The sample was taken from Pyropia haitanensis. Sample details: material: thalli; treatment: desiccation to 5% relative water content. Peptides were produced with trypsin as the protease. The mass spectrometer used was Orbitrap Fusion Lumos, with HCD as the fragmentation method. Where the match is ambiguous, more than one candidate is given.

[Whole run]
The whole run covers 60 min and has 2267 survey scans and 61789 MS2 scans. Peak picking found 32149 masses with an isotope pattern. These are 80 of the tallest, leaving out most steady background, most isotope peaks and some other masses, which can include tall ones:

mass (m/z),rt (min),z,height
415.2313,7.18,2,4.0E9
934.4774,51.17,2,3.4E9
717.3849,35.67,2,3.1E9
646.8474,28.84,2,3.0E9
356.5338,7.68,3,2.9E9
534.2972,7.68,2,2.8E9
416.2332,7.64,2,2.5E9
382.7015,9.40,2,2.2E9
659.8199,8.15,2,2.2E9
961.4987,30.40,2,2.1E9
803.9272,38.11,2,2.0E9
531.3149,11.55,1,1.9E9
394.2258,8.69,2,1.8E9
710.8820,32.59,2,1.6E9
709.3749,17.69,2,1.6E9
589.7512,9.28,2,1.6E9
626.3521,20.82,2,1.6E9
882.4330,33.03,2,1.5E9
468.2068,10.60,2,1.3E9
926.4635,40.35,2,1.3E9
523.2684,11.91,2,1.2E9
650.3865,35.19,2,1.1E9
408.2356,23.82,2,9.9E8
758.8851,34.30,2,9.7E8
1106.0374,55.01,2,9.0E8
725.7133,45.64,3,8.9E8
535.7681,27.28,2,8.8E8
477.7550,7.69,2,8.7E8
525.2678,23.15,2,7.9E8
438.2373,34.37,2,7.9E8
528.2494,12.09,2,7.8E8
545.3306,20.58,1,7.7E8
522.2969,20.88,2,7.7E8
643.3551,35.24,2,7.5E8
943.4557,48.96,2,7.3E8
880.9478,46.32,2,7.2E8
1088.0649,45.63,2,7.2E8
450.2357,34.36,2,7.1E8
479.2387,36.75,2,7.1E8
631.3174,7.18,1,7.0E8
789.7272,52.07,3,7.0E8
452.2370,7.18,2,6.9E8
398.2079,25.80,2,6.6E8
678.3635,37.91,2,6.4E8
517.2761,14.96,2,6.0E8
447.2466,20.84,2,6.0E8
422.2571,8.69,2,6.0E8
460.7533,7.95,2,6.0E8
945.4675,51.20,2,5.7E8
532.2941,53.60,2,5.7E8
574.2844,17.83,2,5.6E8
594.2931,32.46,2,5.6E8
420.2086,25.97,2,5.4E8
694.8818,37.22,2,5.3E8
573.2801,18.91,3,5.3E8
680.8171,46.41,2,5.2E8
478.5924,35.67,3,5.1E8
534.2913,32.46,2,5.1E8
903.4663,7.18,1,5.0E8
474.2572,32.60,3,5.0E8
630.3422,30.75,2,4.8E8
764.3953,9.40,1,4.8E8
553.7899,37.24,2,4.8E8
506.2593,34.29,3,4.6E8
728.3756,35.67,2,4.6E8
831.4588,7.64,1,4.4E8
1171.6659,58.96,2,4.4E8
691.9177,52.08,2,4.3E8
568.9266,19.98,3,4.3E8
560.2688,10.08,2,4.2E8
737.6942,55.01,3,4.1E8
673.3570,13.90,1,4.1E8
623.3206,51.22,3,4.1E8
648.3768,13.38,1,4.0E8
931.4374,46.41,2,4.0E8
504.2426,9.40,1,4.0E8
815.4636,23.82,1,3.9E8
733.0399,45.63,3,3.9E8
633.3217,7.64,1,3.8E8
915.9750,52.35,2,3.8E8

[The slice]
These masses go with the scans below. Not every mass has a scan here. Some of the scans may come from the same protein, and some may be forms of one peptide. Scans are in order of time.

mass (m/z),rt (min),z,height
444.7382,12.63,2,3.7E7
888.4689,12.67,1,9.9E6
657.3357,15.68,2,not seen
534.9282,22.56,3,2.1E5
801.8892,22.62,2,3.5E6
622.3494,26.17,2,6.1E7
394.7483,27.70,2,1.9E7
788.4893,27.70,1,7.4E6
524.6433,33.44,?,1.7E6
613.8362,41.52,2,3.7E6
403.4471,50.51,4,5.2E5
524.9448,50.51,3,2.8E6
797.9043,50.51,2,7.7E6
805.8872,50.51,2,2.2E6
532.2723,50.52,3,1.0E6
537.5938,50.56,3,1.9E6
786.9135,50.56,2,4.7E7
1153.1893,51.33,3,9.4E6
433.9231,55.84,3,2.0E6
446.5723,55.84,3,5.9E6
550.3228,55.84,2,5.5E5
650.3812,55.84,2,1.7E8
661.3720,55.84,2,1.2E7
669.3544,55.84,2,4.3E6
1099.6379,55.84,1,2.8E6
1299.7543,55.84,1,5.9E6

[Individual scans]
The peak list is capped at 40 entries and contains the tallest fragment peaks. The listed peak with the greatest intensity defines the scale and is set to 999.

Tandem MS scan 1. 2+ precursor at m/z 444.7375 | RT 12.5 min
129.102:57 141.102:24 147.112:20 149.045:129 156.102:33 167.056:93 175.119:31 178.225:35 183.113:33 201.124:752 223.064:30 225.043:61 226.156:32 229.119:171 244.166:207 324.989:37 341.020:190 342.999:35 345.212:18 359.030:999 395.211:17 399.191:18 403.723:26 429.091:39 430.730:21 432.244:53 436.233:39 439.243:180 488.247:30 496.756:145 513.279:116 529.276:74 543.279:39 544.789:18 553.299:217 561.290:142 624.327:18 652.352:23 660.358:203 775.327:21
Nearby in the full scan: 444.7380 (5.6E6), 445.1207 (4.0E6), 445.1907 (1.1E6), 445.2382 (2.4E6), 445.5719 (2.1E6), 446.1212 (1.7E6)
Rank 1: DLVESTPK
Reliability: very high, 99%
Next best: nothing close
Protein: Large ribosomal subunit protein bL12c (rpl12, M9PR03, Pyropia haitanensis)
Interpreted peaks:
129.102 57 y1-H2O
141.102 24 unknown
147.112 20 y1
149.045 129 unknown
156.102 33 unknown
167.056 93 unknown
175.119 31 unknown
178.225 35 unknown
183.113 33 unknown
201.124 752 a2
223.064 30 unknown
225.043 61 unknown
226.156 32 y2-H2O
229.119 171 b2
244.166 207 y2
324.989 37 unknown
341.020 190 unknown
342.999 35 unknown
345.212 18 y3
359.030 999 unknown
395.211 17 unknown
399.191 18 unknown
403.723 26 unknown
429.091 39 unknown
430.730 21 unknown
432.244 53 y4
436.233 39 unknown
439.243 180 unknown
488.247 30 unknown
496.756 145 unknown
513.279 116 unknown
529.276 74 unknown
543.279 39 y5-H2O
544.789 18 unknown
553.299 217 unknown
561.290 142 y5
624.327 18 unknown
652.352 23 unknown
660.358 203 y6
775.327 21 unknown

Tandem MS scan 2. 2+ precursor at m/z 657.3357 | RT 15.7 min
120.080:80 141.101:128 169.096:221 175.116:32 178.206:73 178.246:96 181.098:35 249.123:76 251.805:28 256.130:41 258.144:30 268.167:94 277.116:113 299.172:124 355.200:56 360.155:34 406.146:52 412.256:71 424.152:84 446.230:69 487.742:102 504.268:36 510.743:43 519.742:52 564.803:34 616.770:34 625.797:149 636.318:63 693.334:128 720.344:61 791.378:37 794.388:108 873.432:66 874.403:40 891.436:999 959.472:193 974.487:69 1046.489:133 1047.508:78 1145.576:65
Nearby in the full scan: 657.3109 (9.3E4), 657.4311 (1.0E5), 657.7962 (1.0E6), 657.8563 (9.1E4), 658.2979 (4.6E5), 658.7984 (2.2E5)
Rank 1: PAVSPAASEVEEK
Reliability: very high, 99%
Next best: nothing close
Protein: Large ribosomal subunit protein bL12c (rpl12, M9PR03, Pyropia haitanensis)
Interpreted peaks:
120.080 80 unknown
141.101 128 a2
169.096 221 b2
175.116 32 unknown
178.206 73 unknown
178.246 96 unknown
181.098 35 unknown
249.123 76 unknown
251.805 28 unknown
256.130 41 int. SPA
258.144 30 y2-H2O
268.167 94 b3
277.116 113 unknown
299.172 124 unknown
355.200 56 b4
360.155 34 unknown
406.146 52 unknown
412.256 71 unknown
424.152 84 unknown
446.230 69 unknown
487.742 102 unknown
504.268 36 y4
510.743 43 unknown
519.742 52 unknown
564.803 34 unknown
616.770 34 unknown
625.797 149 unknown
636.318 63 unknown
693.334 128 unknown
720.344 61 y6
791.378 37 y7
794.388 108 unknown
873.432 66 unknown
874.403 40 unknown
891.436 999 unknown
959.472 193 y9
974.487 69 unknown
1046.489 133 y10
1047.508 78 unknown
1145.576 65 y11

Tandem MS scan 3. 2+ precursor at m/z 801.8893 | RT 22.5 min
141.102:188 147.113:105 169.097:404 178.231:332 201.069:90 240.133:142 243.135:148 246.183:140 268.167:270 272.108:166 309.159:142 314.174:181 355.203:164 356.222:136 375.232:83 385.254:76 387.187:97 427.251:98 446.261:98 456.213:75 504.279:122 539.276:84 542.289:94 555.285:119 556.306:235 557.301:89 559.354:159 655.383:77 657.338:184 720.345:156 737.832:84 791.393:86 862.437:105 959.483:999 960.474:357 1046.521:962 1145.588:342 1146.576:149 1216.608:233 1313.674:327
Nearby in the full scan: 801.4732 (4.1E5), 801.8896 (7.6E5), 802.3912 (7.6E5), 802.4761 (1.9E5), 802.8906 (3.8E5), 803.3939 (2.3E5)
Relative to scan 2, the neutral mass is about 289.11 Da heavier. Shared peaks include scan 2's y4, y6, y7, y9 and y11.
Rank 1: MSAPAVSPAASEVEEK
Reliability: very high, 99%
Next best: nothing close
Protein: Large ribosomal subunit protein bL12c (rpl12, M9PR03, Pyropia haitanensis)
Interpreted peaks:
141.102 188 int. AP-CO
147.113 105 y1
169.097 404 int. AP
178.231 332 unknown
201.069 90 b2-H2O
240.133 142 unknown
243.135 148 unknown
246.183 140 unknown
268.167 270 int. PAV
272.108 166 b3-H2O
309.159 142 unknown
314.174 181 unknown
355.203 164 int. PAVS
356.222 136 unknown
375.232 83 unknown
385.254 76 unknown
387.187 97 y3-H2O
427.251 98 unknown
446.261 98 unknown
456.213 75 int. PAASE
504.279 122 y4
539.276 84 b6-H2O
542.289 94 unknown
555.285 119 int. PAASEV
556.306 235 unknown
557.301 89 unknown
559.354 159 unknown
655.383 77 unknown
657.338 184 y13^2
720.345 156 y6
737.832 84 unknown
791.393 86 y7
862.437 105 y8
959.483 999 y9
960.474 357 unknown
1046.521 962 y10
1145.588 342 y11
1146.576 149 unknown
1216.608 233 y12
1313.674 327 y13

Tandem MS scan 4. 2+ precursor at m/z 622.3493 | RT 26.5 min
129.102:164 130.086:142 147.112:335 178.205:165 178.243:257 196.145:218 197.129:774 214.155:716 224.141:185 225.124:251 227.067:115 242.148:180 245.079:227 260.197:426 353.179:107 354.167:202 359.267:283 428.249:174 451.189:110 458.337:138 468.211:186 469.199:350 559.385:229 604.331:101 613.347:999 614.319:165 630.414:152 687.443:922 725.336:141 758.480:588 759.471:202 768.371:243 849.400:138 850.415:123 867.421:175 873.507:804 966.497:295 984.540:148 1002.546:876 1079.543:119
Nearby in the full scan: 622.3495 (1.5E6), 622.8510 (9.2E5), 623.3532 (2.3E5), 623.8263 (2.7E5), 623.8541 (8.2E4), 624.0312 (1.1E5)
Rank 1: QLEDAGATVVIK
Reliability: very high, 98%
Next best: nothing close
Protein: Large ribosomal subunit protein bL12c (rpl12, M9PR03, Pyropia haitanensis)
Interpreted peaks:
129.102 164 y1-H2O
130.086 142 y1-NH3
147.112 335 y1
178.205 165 unknown
178.243 257 unknown
196.145 218 unknown
197.129 774 unknown
214.155 716 a2
224.141 185 b2-H2O
225.124 251 b2-NH3
227.067 115 int. ED-H2O
242.148 180 b2
245.079 227 int. ED
260.197 426 y2
353.179 107 b3-H2O
354.167 202 b3-NH3
359.267 283 y3
428.249 174 y9-H2O^2
451.189 110 unknown
458.337 138 y4
468.211 186 b4-H2O
469.199 350 b4-NH3
559.385 229 y5
604.331 101 unknown
613.347 999 parent-H2O^2
614.319 165 unknown
630.414 152 y6
687.443 922 y7
725.336 141 unknown
758.480 588 y8
759.471 202 unknown
768.371 243 unknown
849.400 138 unknown
850.415 123 unknown
867.421 175 b9-H2O
873.507 804 y9
966.497 295 b10-H2O
984.540 148 y10-H2O
1002.546 876 y10
1079.543 119 unknown

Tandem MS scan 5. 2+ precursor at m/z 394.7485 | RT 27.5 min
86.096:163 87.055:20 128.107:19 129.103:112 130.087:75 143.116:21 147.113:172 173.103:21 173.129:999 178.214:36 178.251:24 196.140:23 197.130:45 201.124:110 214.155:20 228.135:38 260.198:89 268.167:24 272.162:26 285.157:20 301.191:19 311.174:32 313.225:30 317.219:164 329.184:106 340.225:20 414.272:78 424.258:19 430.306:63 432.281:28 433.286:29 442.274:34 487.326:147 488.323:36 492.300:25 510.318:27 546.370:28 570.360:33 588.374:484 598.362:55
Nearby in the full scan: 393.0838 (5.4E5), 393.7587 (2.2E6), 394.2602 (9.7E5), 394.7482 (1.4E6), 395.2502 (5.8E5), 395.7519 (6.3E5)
Rank 1: SLTGLGLK
Reliability: very high, 99%
Next best: nothing close
Protein: Large ribosomal subunit protein bL12c (rpl12, M9PR03, Pyropia haitanensis)
Interpreted peaks:
86.096 163 imm(L/I)
87.055 20 unknown
128.107 19 unknown
129.103 112 y1-H2O
130.087 75 y1-NH3
143.116 21 unknown
147.113 172 y1
173.103 21 unknown
173.129 999 a2
178.214 36 unknown
178.251 24 unknown
196.140 23 unknown
197.130 45 unknown
201.124 110 b2
214.155 20 unknown
228.135 38 int. GLG
260.198 89 y2
268.167 24 unknown
272.162 26 int. LTG
285.157 20 unknown
301.191 19 unknown
311.174 32 unknown
313.225 30 unknown
317.219 164 y3
329.184 106 int. TGLG
340.225 20 unknown
414.272 78 unknown
424.258 19 unknown
430.306 63 y4
432.281 28 unknown
433.286 29 unknown
442.274 34 unknown
487.326 147 y5
488.323 36 unknown
492.300 25 unknown
510.318 27 unknown
546.370 28 unknown
570.360 33 y6-H2O
588.374 484 y6
598.362 55 unknown

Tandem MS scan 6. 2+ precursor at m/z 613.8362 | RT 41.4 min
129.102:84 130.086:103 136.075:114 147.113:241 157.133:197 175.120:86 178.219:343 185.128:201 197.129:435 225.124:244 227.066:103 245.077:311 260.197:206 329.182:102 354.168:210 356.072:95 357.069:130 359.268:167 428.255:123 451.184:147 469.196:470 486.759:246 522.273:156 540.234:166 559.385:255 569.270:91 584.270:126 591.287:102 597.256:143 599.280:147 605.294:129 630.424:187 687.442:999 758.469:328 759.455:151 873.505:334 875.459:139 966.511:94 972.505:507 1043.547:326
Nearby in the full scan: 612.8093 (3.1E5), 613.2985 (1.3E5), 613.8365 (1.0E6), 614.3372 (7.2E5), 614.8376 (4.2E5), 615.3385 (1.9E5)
Relative to scan 4, this peptide measures about 17.03 Da lighter. The peaks in common include scan 4's y1, y2, y3, y5, y6, y7, y8 and y9. Shifted by that mass: scan 4's b2 to 225.124.
Rank 1: [-17.0265]-QLEDAGATVVIK
Reliability: very high, 99%
Next best: nothing close
Protein: Large ribosomal subunit protein bL12c (rpl12, M9PR03, Pyropia haitanensis)
Interpreted peaks:
129.102 84 y1-H2O
130.086 103 y1-NH3
136.075 114 unknown
147.113 241 y1
157.133 197 unknown
175.120 86 unknown
178.219 343 unknown
185.128 201 unknown
197.129 435 a2
225.124 244 b2
227.066 103 int. ED-H2O
245.077 311 int. ED
260.197 206 y2
329.182 102 int. GATV
354.168 210 b3
356.072 95 unknown
357.069 130 unknown
359.268 167 y3
428.255 123 y9-H2O^2
451.184 147 b4-H2O
469.196 470 b4
486.759 246 unknown
522.273 156 unknown
540.234 166 b5
559.385 255 y5
569.270 91 unknown
584.270 126 unknown
591.287 102 unknown
597.256 143 b6
599.280 147 unknown
605.294 129 unknown
630.424 187 y6
687.442 999 y7
758.469 328 y8
759.455 151 unknown
873.505 334 y9
875.459 139 unknown
966.511 94 unknown
972.505 507 unknown
1043.547 326 unknown

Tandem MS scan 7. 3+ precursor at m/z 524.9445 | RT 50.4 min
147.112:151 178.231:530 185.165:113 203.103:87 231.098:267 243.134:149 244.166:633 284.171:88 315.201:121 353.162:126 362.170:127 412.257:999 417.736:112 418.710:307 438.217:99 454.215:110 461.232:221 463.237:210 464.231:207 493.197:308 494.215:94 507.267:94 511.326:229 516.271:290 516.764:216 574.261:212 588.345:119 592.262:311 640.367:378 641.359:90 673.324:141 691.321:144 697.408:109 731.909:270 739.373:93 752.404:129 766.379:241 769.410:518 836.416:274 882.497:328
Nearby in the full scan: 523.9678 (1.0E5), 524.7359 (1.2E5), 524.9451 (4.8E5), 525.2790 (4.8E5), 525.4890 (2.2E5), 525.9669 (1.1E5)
Rank 1: TEFDVVLEEVPAPK
Reliability: very high, 99%
Next best: nothing close
Protein: Large ribosomal subunit protein bL12c (rpl12, M9PR03, Pyropia haitanensis)
Interpreted peaks:
147.112 151 y1
178.231 530 unknown
185.165 113 unknown
203.103 87 a2
231.098 267 b2
243.134 149 int. LE
244.166 633 y2
284.171 88 unknown
315.201 121 y3
353.162 126 unknown
362.170 127 int. FDV
412.257 999 y4
417.736 112 unknown
418.710 307 unknown
438.217 99 unknown
454.215 110 unknown
461.232 221 unknown
463.237 210 unknown
464.231 207 unknown
493.197 308 b4
494.215 94 unknown
507.267 94 unknown
511.326 229 y5
516.271 290 unknown
516.764 216 unknown
574.261 212 b5-H2O
588.345 119 unknown
592.262 311 b5
640.367 378 y6
641.359 90 unknown
673.324 141 b6-H2O
691.321 144 b6
697.408 109 unknown
731.909 270 unknown
739.373 93 unknown
752.404 129 unknown
766.379 241 unknown
769.410 518 y7
836.416 274 unknown
882.497 328 y8

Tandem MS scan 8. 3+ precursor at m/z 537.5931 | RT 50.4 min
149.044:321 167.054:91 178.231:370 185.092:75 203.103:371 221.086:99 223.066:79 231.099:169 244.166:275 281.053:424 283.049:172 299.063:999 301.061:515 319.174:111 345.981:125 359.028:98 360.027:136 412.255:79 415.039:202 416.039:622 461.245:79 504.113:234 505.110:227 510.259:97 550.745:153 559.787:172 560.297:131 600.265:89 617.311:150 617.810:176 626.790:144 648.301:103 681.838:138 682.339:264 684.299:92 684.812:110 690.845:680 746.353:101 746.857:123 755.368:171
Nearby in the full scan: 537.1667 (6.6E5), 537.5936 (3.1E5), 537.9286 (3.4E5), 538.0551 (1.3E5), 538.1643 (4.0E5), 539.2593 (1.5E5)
Relative to scan 7, this peptide measures about 37.95 Da heavier. Recurring here: that scan's b2, y2 and y4.
Rank 1: TEFDVVLEEVPAPK with a calcium ion in place of two protons (+37.947 Da); the site is not settled
Reliability: high, 90%
Next best: nothing close
Protein: Large ribosomal subunit protein bL12c (rpl12, M9PR03, Pyropia haitanensis)
Interpreted peaks:
149.044 321 unknown
167.054 91 unknown
178.231 370 unknown
185.092 75 unknown
203.103 371 a2
221.086 99 unknown
223.066 79 unknown
231.099 169 b2
244.166 275 y2
281.053 424 unknown
283.049 172 unknown
299.063 999 unknown
301.061 515 unknown
319.174 111 unknown
345.981 125 unknown
359.028 98 unknown
360.027 136 unknown
412.255 79 y4
415.039 202 unknown
416.039 622 unknown
461.245 79 int. FDVV
504.113 234 unknown
505.110 227 unknown
510.259 97 y9^2
550.745 153 unknown
559.787 172 y10^2
560.297 131 unknown
600.265 89 unknown
617.311 150 y11^2
617.810 176 y11^2 isotope
626.790 144 unknown
648.301 103 unknown
681.838 138 y12-H2O^2
682.339 264 y12-NH3^2
684.299 92 unknown
684.812 110 unknown
690.845 680 y12^2
746.353 101 y13-H2O^2
746.857 123 y13-NH3^2
755.368 171 y13^2

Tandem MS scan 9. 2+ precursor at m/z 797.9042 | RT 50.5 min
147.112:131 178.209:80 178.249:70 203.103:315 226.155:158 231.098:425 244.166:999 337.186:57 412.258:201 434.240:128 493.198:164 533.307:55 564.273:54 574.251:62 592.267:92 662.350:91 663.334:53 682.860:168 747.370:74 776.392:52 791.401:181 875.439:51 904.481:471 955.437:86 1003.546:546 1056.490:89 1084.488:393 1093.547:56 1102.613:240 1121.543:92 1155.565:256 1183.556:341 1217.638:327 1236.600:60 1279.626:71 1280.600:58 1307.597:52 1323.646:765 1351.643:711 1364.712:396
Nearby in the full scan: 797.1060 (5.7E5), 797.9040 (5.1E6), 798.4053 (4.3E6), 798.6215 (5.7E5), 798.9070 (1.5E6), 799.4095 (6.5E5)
Relative to scan 7, this peptide measures about 21.98 Da heavier. Recurring here: that scan's b2, b4, b5, y1, y2 and y4. Moved by the same mass: that scan's y6 to 662.350, y7 to 791.401, y8 to 904.481.
Rank 1: TEFDVVLEEVPAPK + a sodium ion in place of a proton (+21.982 Da) (site open)
Reliability: high, 90%
Next best: nothing close
Protein: Large ribosomal subunit protein bL12c (rpl12, M9PR03, Pyropia haitanensis)
Interpreted peaks:
147.112 131 y1
178.209 80 unknown
178.249 70 unknown
203.103 315 a2
226.155 158 y2-H2O
231.098 425 b2
244.166 999 y2
337.186 57 unknown
412.258 201 y4
434.240 128 unknown
493.198 164 b4
533.307 55 unknown
564.273 54 unknown
574.251 62 b5-H2O
592.267 92 b5
662.350 91 y6
663.334 53 unknown
682.860 168 y12^2
747.370 74 y13^2
776.392 52 unknown
791.401 181 y7
875.439 51 unknown
904.481 471 y8
955.437 86 unknown
1003.546 546 y9
1056.490 89 a9
1084.488 393 b9
1093.547 56 unknown
1102.613 240 y10
1121.543 92 unknown
1155.565 256 a10
1183.556 341 b10
1217.638 327 y11
1236.600 60 unknown
1279.626 71 unknown
1280.600 58 b11
1307.597 52 unknown
1323.646 765 a12
1351.643 711 b12
1364.712 396 y12

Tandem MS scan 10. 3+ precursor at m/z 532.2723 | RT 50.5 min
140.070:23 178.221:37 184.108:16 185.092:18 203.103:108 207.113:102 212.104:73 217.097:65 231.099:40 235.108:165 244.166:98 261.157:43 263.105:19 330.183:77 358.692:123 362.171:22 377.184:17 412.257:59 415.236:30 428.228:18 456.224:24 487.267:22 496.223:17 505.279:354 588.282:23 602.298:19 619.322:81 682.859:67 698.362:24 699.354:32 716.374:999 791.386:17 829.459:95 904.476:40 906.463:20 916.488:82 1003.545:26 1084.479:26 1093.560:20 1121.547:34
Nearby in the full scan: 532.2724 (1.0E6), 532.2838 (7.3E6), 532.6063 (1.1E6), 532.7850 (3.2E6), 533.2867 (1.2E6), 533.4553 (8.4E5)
The same neutral mass as scan 9, at another charge and at about the same time. A modification may sit on another residue here, which would move the fragments between the two sites. Recurring here: that scan's b2, b9, y2, y4, y7, y8, y9 and y12^2.
Rank 1: TEFDVVLEEVPAPK + a sodium ion in place of a proton (+21.982 Da) (site open)
Reliability: moderate, 75%
Next best: anything else (very low, 25%)
Protein: Large ribosomal subunit protein bL12c (rpl12, M9PR03, Pyropia haitanensis), if the peptide is right
Interpreted peaks:
140.070 23 unknown
178.221 37 unknown
184.108 16 unknown
185.092 18 unknown
203.103 108 a2
207.113 102 unknown
212.104 73 unknown
217.097 65 unknown
231.099 40 b2
235.108 165 unknown
244.166 98 y2
261.157 43 unknown
263.105 19 unknown
330.183 77 unknown
358.692 123 unknown
362.171 22 unknown
377.184 17 unknown
412.257 59 y4
415.236 30 unknown
428.228 18 unknown
456.224 24 unknown
487.267 22 unknown
496.223 17 unknown
505.279 354 unknown
588.282 23 unknown
602.298 19 unknown
619.322 81 unknown
682.859 67 y12^2
698.362 24 unknown
699.354 32 unknown
716.374 999 unknown
791.386 17 y7
829.459 95 unknown
904.476 40 y8
906.463 20 unknown
916.488 82 unknown
1003.545 26 y9
1084.479 26 b9
1093.560 20 unknown
1121.547 34 unknown

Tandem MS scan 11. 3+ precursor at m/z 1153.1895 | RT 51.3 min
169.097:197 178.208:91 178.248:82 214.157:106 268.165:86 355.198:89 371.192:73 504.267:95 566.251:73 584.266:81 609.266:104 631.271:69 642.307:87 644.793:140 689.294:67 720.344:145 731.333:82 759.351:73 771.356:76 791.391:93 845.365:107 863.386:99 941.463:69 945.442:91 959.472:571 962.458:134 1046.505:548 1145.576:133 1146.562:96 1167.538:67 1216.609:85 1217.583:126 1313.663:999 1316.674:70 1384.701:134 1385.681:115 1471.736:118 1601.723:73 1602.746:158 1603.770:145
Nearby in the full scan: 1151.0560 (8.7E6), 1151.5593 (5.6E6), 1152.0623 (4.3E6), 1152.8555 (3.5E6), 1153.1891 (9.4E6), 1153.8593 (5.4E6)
Rank 1: QIEETFDVDASAATGGMMMSAPAVSPAASEVEEK isolated at M+1
Reliability: high, 90%
Next best: nothing close
Protein: Large ribosomal subunit protein bL12c (rpl12, M9PR03, Pyropia haitanensis)
Interpreted peaks:
169.097 197 int. AP
178.208 91 unknown
178.248 82 unknown
214.157 106 a2
268.165 86 int. PAV
355.198 89 int. PAVS
371.192 73 b3
504.267 95 y4
566.251 73 unknown
584.266 81 b5-NH3
609.266 104 unknown
631.271 69 unknown
642.307 87 unknown
644.793 140 unknown
689.294 67 unknown
720.344 145 y6
731.333 82 b6-NH3
759.351 73 unknown
771.356 76 unknown
791.391 93 y7
845.365 107 b7-H2O
863.386 99 b7
941.463 69 y9-H2O
945.442 91 unknown
959.472 571 y9
962.458 134 b8
1046.505 548 y10
1145.576 133 y11
1146.562 96 unknown
1167.538 67 unknown
1216.609 85 y12
1217.583 126 unknown
1313.663 999 y13
1316.674 70 unknown
1384.701 134 y14
1385.681 115 unknown
1471.736 118 y15
1601.723 73 unknown
1602.746 158 unknown
1603.770 145 unknown

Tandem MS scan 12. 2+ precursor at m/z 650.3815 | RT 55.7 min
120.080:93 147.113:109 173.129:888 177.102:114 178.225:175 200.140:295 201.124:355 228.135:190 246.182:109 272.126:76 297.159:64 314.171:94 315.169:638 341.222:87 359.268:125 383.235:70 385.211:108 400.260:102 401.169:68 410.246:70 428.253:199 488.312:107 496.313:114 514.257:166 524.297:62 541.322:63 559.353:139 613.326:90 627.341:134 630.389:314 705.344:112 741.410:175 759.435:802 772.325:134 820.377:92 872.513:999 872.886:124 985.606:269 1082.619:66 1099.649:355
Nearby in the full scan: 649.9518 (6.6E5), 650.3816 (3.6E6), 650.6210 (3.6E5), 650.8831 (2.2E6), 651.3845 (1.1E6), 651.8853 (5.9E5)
Rank 1: SLNLLEAAELVK
Reliability: very high, 99%
Next best: nothing close
Protein: Large ribosomal subunit protein bL12c (rpl12, M9PR03, Pyropia haitanensis)
Interpreted peaks:
120.080 93 unknown
147.113 109 y1
173.129 888 a2
177.102 114 unknown
178.225 175 unknown
200.140 295 int. LN-CO
201.124 355 b2
228.135 190 int. LN
246.182 109 y2
272.126 76 int. EAA
297.159 64 b3-H2O
314.171 94 int. LEA
315.169 638 b3
341.222 87 int. LNL
359.268 125 y3
383.235 70 unknown
385.211 108 int. LEAA
400.260 102 a4
401.169 68 int. EAAE
410.246 70 b4-H2O
428.253 199 b4
488.312 107 y4
496.313 114 unknown
514.257 166 unknown
524.297 62 unknown
541.322 63 y10-H2O^2
559.353 139 y5
613.326 90 unknown
627.341 134 unknown
630.389 314 y6
705.344 112 unknown
741.410 175 b7
759.435 802 y7
772.325 134 unknown
820.377 92 unknown
872.513 999 y8
872.886 124 unknown
985.606 269 y9
1082.619 66 y10-NH3
1099.649 355 y10

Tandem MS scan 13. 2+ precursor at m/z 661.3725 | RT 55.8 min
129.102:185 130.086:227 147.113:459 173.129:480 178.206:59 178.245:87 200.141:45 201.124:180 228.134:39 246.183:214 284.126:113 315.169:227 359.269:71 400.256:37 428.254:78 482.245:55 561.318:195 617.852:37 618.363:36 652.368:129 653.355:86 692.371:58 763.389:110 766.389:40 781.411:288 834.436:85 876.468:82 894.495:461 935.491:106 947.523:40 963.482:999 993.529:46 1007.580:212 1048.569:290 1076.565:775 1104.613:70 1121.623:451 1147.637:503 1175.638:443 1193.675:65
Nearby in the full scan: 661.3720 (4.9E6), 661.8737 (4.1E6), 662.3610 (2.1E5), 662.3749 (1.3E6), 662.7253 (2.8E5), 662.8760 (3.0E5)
Relative to scan 12, the neutral mass is about 21.98 Da heavier. Shared peaks include scan 12's b2, b3, b4, y1, y2 and y3. Shifted by that mass: that scan's b7 to 763.389, y7 to 781.411, y8 to 894.495, y9 to 1007.580, y10 to 1121.623.
Rank 1: SLNLLEAAELVK with a sodium ion in place of a proton (+21.982 Da); the site is not settled
Reliability: high, 90%
Next best: nothing close
Protein: Large ribosomal subunit protein bL12c (rpl12, M9PR03, Pyropia haitanensis)
Interpreted peaks:
129.102 185 y1-H2O
130.086 227 y1-NH3
147.113 459 y1
173.129 480 a2
178.206 59 unknown
178.245 87 unknown
200.141 45 int. LN-CO
201.124 180 b2
228.134 39 int. LN
246.183 214 y2
284.126 113 unknown
315.169 227 b3
359.269 71 y3
400.256 37 a4
428.254 78 b4
482.245 55 unknown
561.318 195 y10^2
617.852 37 y11^2
618.363 36 unknown
652.368 129 parent-H2O^2
653.355 86 unknown
692.371 58 b6
763.389 110 b7
766.389 40 unknown
781.411 288 y7
834.436 85 b8
876.468 82 unknown
894.495 461 y8
935.491 106 a9
947.523 40 unknown
963.482 999 b9
993.529 46 unknown
1007.580 212 y9
1048.569 290 a10
1076.565 775 b10
1104.613 70 y10-NH3
1121.623 451 y10
1147.637 503 a11
1175.638 443 b11
1193.675 65 unknown

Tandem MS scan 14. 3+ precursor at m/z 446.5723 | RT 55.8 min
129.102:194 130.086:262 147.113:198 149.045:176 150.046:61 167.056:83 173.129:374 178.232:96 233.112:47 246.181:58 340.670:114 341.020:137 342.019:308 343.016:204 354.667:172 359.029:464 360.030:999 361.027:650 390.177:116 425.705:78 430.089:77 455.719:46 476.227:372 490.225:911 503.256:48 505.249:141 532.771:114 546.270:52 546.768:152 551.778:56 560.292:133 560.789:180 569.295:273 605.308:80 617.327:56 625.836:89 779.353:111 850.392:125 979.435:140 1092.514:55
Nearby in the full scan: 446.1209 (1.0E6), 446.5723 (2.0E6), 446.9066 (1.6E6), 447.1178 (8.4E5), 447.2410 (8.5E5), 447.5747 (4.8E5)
Compared with scan 12, this peptide measures about 37.95 Da heavier. Shared peaks include scan 12's y1 and y2. Moved by the same mass: scan 12's b7 to 779.353.
Rank 1: SLNLLEAAELVK, carrying a calcium ion in place of two protons (+37.947 Da) at an undetermined site
Reliability: high, 90%
Next best: nothing close
Protein: Large ribosomal subunit protein bL12c (rpl12, M9PR03, Pyropia haitanensis)
Interpreted peaks:
129.102 194 y1-H2O
130.086 262 y1-NH3
147.113 198 y1
149.045 176 unknown
150.046 61 unknown
167.056 83 unknown
173.129 374 a2
178.232 96 unknown
233.112 47 unknown
246.181 58 y2
340.670 114 unknown
341.020 137 unknown
342.019 308 unknown
343.016 204 unknown
354.667 172 unknown
359.029 464 unknown
360.030 999 unknown
361.027 650 unknown
390.177 116 y7-H2O^2
425.705 78 unknown
430.089 77 unknown
455.719 46 unknown
476.227 372 unknown
490.225 911 unknown
503.256 48 unknown
505.249 141 unknown
532.771 114 unknown
546.270 52 unknown
546.768 152 unknown
551.778 56 unknown
560.292 133 y10-H2O^2
560.789 180 y10-NH3^2
569.295 273 y10^2
605.308 80 unknown
617.327 56 y11-NH3^2
625.836 89 y11^2
779.353 111 b7
850.392 125 b8
979.435 140 b9
1092.514 55 b10

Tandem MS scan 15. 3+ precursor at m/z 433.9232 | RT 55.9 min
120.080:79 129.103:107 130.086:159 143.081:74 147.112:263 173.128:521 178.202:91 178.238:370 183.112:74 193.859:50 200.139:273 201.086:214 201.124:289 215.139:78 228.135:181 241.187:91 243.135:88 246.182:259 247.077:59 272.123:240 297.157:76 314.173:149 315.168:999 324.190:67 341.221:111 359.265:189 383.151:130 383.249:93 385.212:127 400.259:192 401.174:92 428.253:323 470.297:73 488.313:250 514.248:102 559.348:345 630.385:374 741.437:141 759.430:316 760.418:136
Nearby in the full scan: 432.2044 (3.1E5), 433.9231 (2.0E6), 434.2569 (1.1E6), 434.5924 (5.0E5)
Same neutral mass as scan 12, in a different charge state and at about the same time. The peaks in common include scan 12's b4, y1, y2, y3, y4, y5, y6 and y7.
Rank 1: SLNLLEAAELVK
Reliability: very high, 99%
Next best: nothing close
Protein: Large ribosomal subunit protein bL12c (rpl12, M9PR03, Pyropia haitanensis)
Interpreted peaks:
120.080 79 unknown
129.103 107 y1-H2O
130.086 159 y1-NH3
143.081 74 int. AA
147.112 263 y1
173.128 521 a2
178.202 91 unknown
178.238 370 unknown
183.112 74 b2-H2O
193.859 50 unknown
200.139 273 int. LN-CO
201.086 214 int. EA
201.124 289 b2
215.139 78 int. LE-CO
228.135 181 int. LN
241.187 91 unknown
243.135 88 int. LE
246.182 259 y2
247.077 59 unknown
272.123 240 int. EAA
297.157 76 b3-H2O
314.173 149 int. LEA
315.168 999 b3
324.190 67 unknown
341.221 111 int. LNL
359.265 189 y3
383.151 130 unknown
383.249 93 unknown
385.212 127 int. LEAA
400.259 192 a4
401.174 92 unknown
428.253 323 b4
470.297 73 y4-H2O
488.313 250 y4
514.248 102 unknown
559.348 345 y5
630.385 374 y6
741.437 141 unknown
759.430 316 y7
760.418 136 unknown

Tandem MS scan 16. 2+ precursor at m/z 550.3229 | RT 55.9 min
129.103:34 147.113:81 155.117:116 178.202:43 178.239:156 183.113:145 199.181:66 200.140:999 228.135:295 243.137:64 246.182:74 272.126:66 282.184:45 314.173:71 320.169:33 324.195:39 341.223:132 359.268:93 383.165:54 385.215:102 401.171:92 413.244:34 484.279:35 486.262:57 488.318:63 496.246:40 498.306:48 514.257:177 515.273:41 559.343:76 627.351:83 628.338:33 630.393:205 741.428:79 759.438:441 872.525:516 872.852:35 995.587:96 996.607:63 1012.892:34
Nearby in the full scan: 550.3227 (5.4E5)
Against scan 15, the neutral mass is about 200.12 Da lighter. The two peak together, so the shorter may have broken off the longer in the ion source. The peaks in common include that scan's y1, y2, y3, y4, y5, y6 and y7. Shifted by that mass: that scan's b4 to 228.135 (b2 here).
Rank 1: NLLEAAELVK
Reliability: very high, 99%
Next best: nothing close
Protein: Large ribosomal subunit protein bL12c (rpl12, M9PR03, Pyropia haitanensis)
Interpreted peaks:
129.103 34 y1-H2O
147.113 81 y1
155.117 116 unknown
178.202 43 unknown
178.239 156 unknown
183.113 145 unknown
199.181 66 unknown
200.140 999 a2
228.135 295 b2
243.137 64 int. LE
246.182 74 y2
272.126 66 int. EAA
282.184 45 unknown
314.173 71 int. LEA
320.169 33 unknown
324.195 39 b3-NH3
341.223 132 b3
359.268 93 y3
383.165 54 unknown
385.215 102 unknown
401.171 92 int. EAAE
413.244 34 int. AELV
484.279 35 unknown
486.262 57 unknown
488.318 63 y4
496.246 40 unknown
498.306 48 unknown
514.257 177 unknown
515.273 41 unknown
559.343 76 y5
627.351 83 unknown
628.338 33 unknown
630.393 205 y6
741.428 79 y7-H2O
759.438 441 y7
872.525 516 y8
872.852 35 unknown
995.587 96 unknown
996.607 63 unknown
1012.892 34 unknown

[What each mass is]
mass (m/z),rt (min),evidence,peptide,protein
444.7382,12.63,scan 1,DLVESTPK,rpl12
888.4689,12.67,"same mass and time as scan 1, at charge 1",DLVESTPK,rpl12
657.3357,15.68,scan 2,PAVSPAASEVEEK,rpl12
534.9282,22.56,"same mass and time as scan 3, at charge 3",MSAPAVSPAASEVEEK,rpl12
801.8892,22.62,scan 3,MSAPAVSPAASEVEEK,rpl12
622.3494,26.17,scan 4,QLEDAGATVVIK,rpl12
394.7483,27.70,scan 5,SLTGLGLK,rpl12
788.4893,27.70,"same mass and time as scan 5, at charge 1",SLTGLGLK,rpl12
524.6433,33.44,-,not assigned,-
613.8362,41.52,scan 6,[-17.0265]-QLEDAGATVVIK,rpl12
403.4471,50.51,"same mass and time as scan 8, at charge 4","TEFDVVLEEVPAPK, carrying a calcium ion in place of two protons (+37.947 Da) at an undetermined site",rpl12
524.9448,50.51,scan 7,TEFDVVLEEVPAPK,rpl12
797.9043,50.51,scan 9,"TEFDVVLEEVPAPK plus a sodium ion in place of a proton (+21.982 Da), site not determined",rpl12
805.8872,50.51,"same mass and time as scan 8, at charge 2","TEFDVVLEEVPAPK plus a calcium ion in place of two protons (+37.947 Da), site not determined",rpl12
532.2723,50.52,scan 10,TEFDVVLEEVPAPK + a sodium ion in place of a proton (+21.982 Da) (site open) (uncertain),"rpl12, if the peptide is right"
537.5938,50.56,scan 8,"TEFDVVLEEVPAPK and a calcium ion in place of two protons (+37.947 Da), position not fixed by the fragments",rpl12
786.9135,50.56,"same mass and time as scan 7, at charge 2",TEFDVVLEEVPAPK,rpl12
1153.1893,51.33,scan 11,QIEETFDVDASAATGGMMMSAPAVSPAASEVEEK isolated at M+1,rpl12
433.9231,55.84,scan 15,SLNLLEAAELVK,rpl12
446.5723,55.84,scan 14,SLNLLEAAELVK + a calcium ion in place of two protons (+37.947 Da) (site open),rpl12
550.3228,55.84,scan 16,NLLEAAELVK,rpl12
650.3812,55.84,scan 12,SLNLLEAAELVK,rpl12
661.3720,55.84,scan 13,SLNLLEAAELVK with a sodium ion in place of a proton (+21.982 Da); the site is not settled,rpl12
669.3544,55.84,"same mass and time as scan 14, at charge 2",SLNLLEAAELVK with a calcium ion in place of two protons (+37.947 Da); the site is not settled,rpl12
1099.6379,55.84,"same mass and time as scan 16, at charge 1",NLLEAAELVK,rpl12
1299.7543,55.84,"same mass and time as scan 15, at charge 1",SLNLLEAAELVK,rpl12

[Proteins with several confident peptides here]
- Scans 1, 2, 3, 4, 5, 6, 7, 8, 9, 11, 12, 13, 14, 15 and 16: 9 peptides of Large ribosomal subunit protein bL12c (rpl12, M9PR03, Pyropia haitanensis). These scans cover residues 14-73, 83-90, 94-101 and 118-129 of its 129 residues. Scan 10 may belong here too.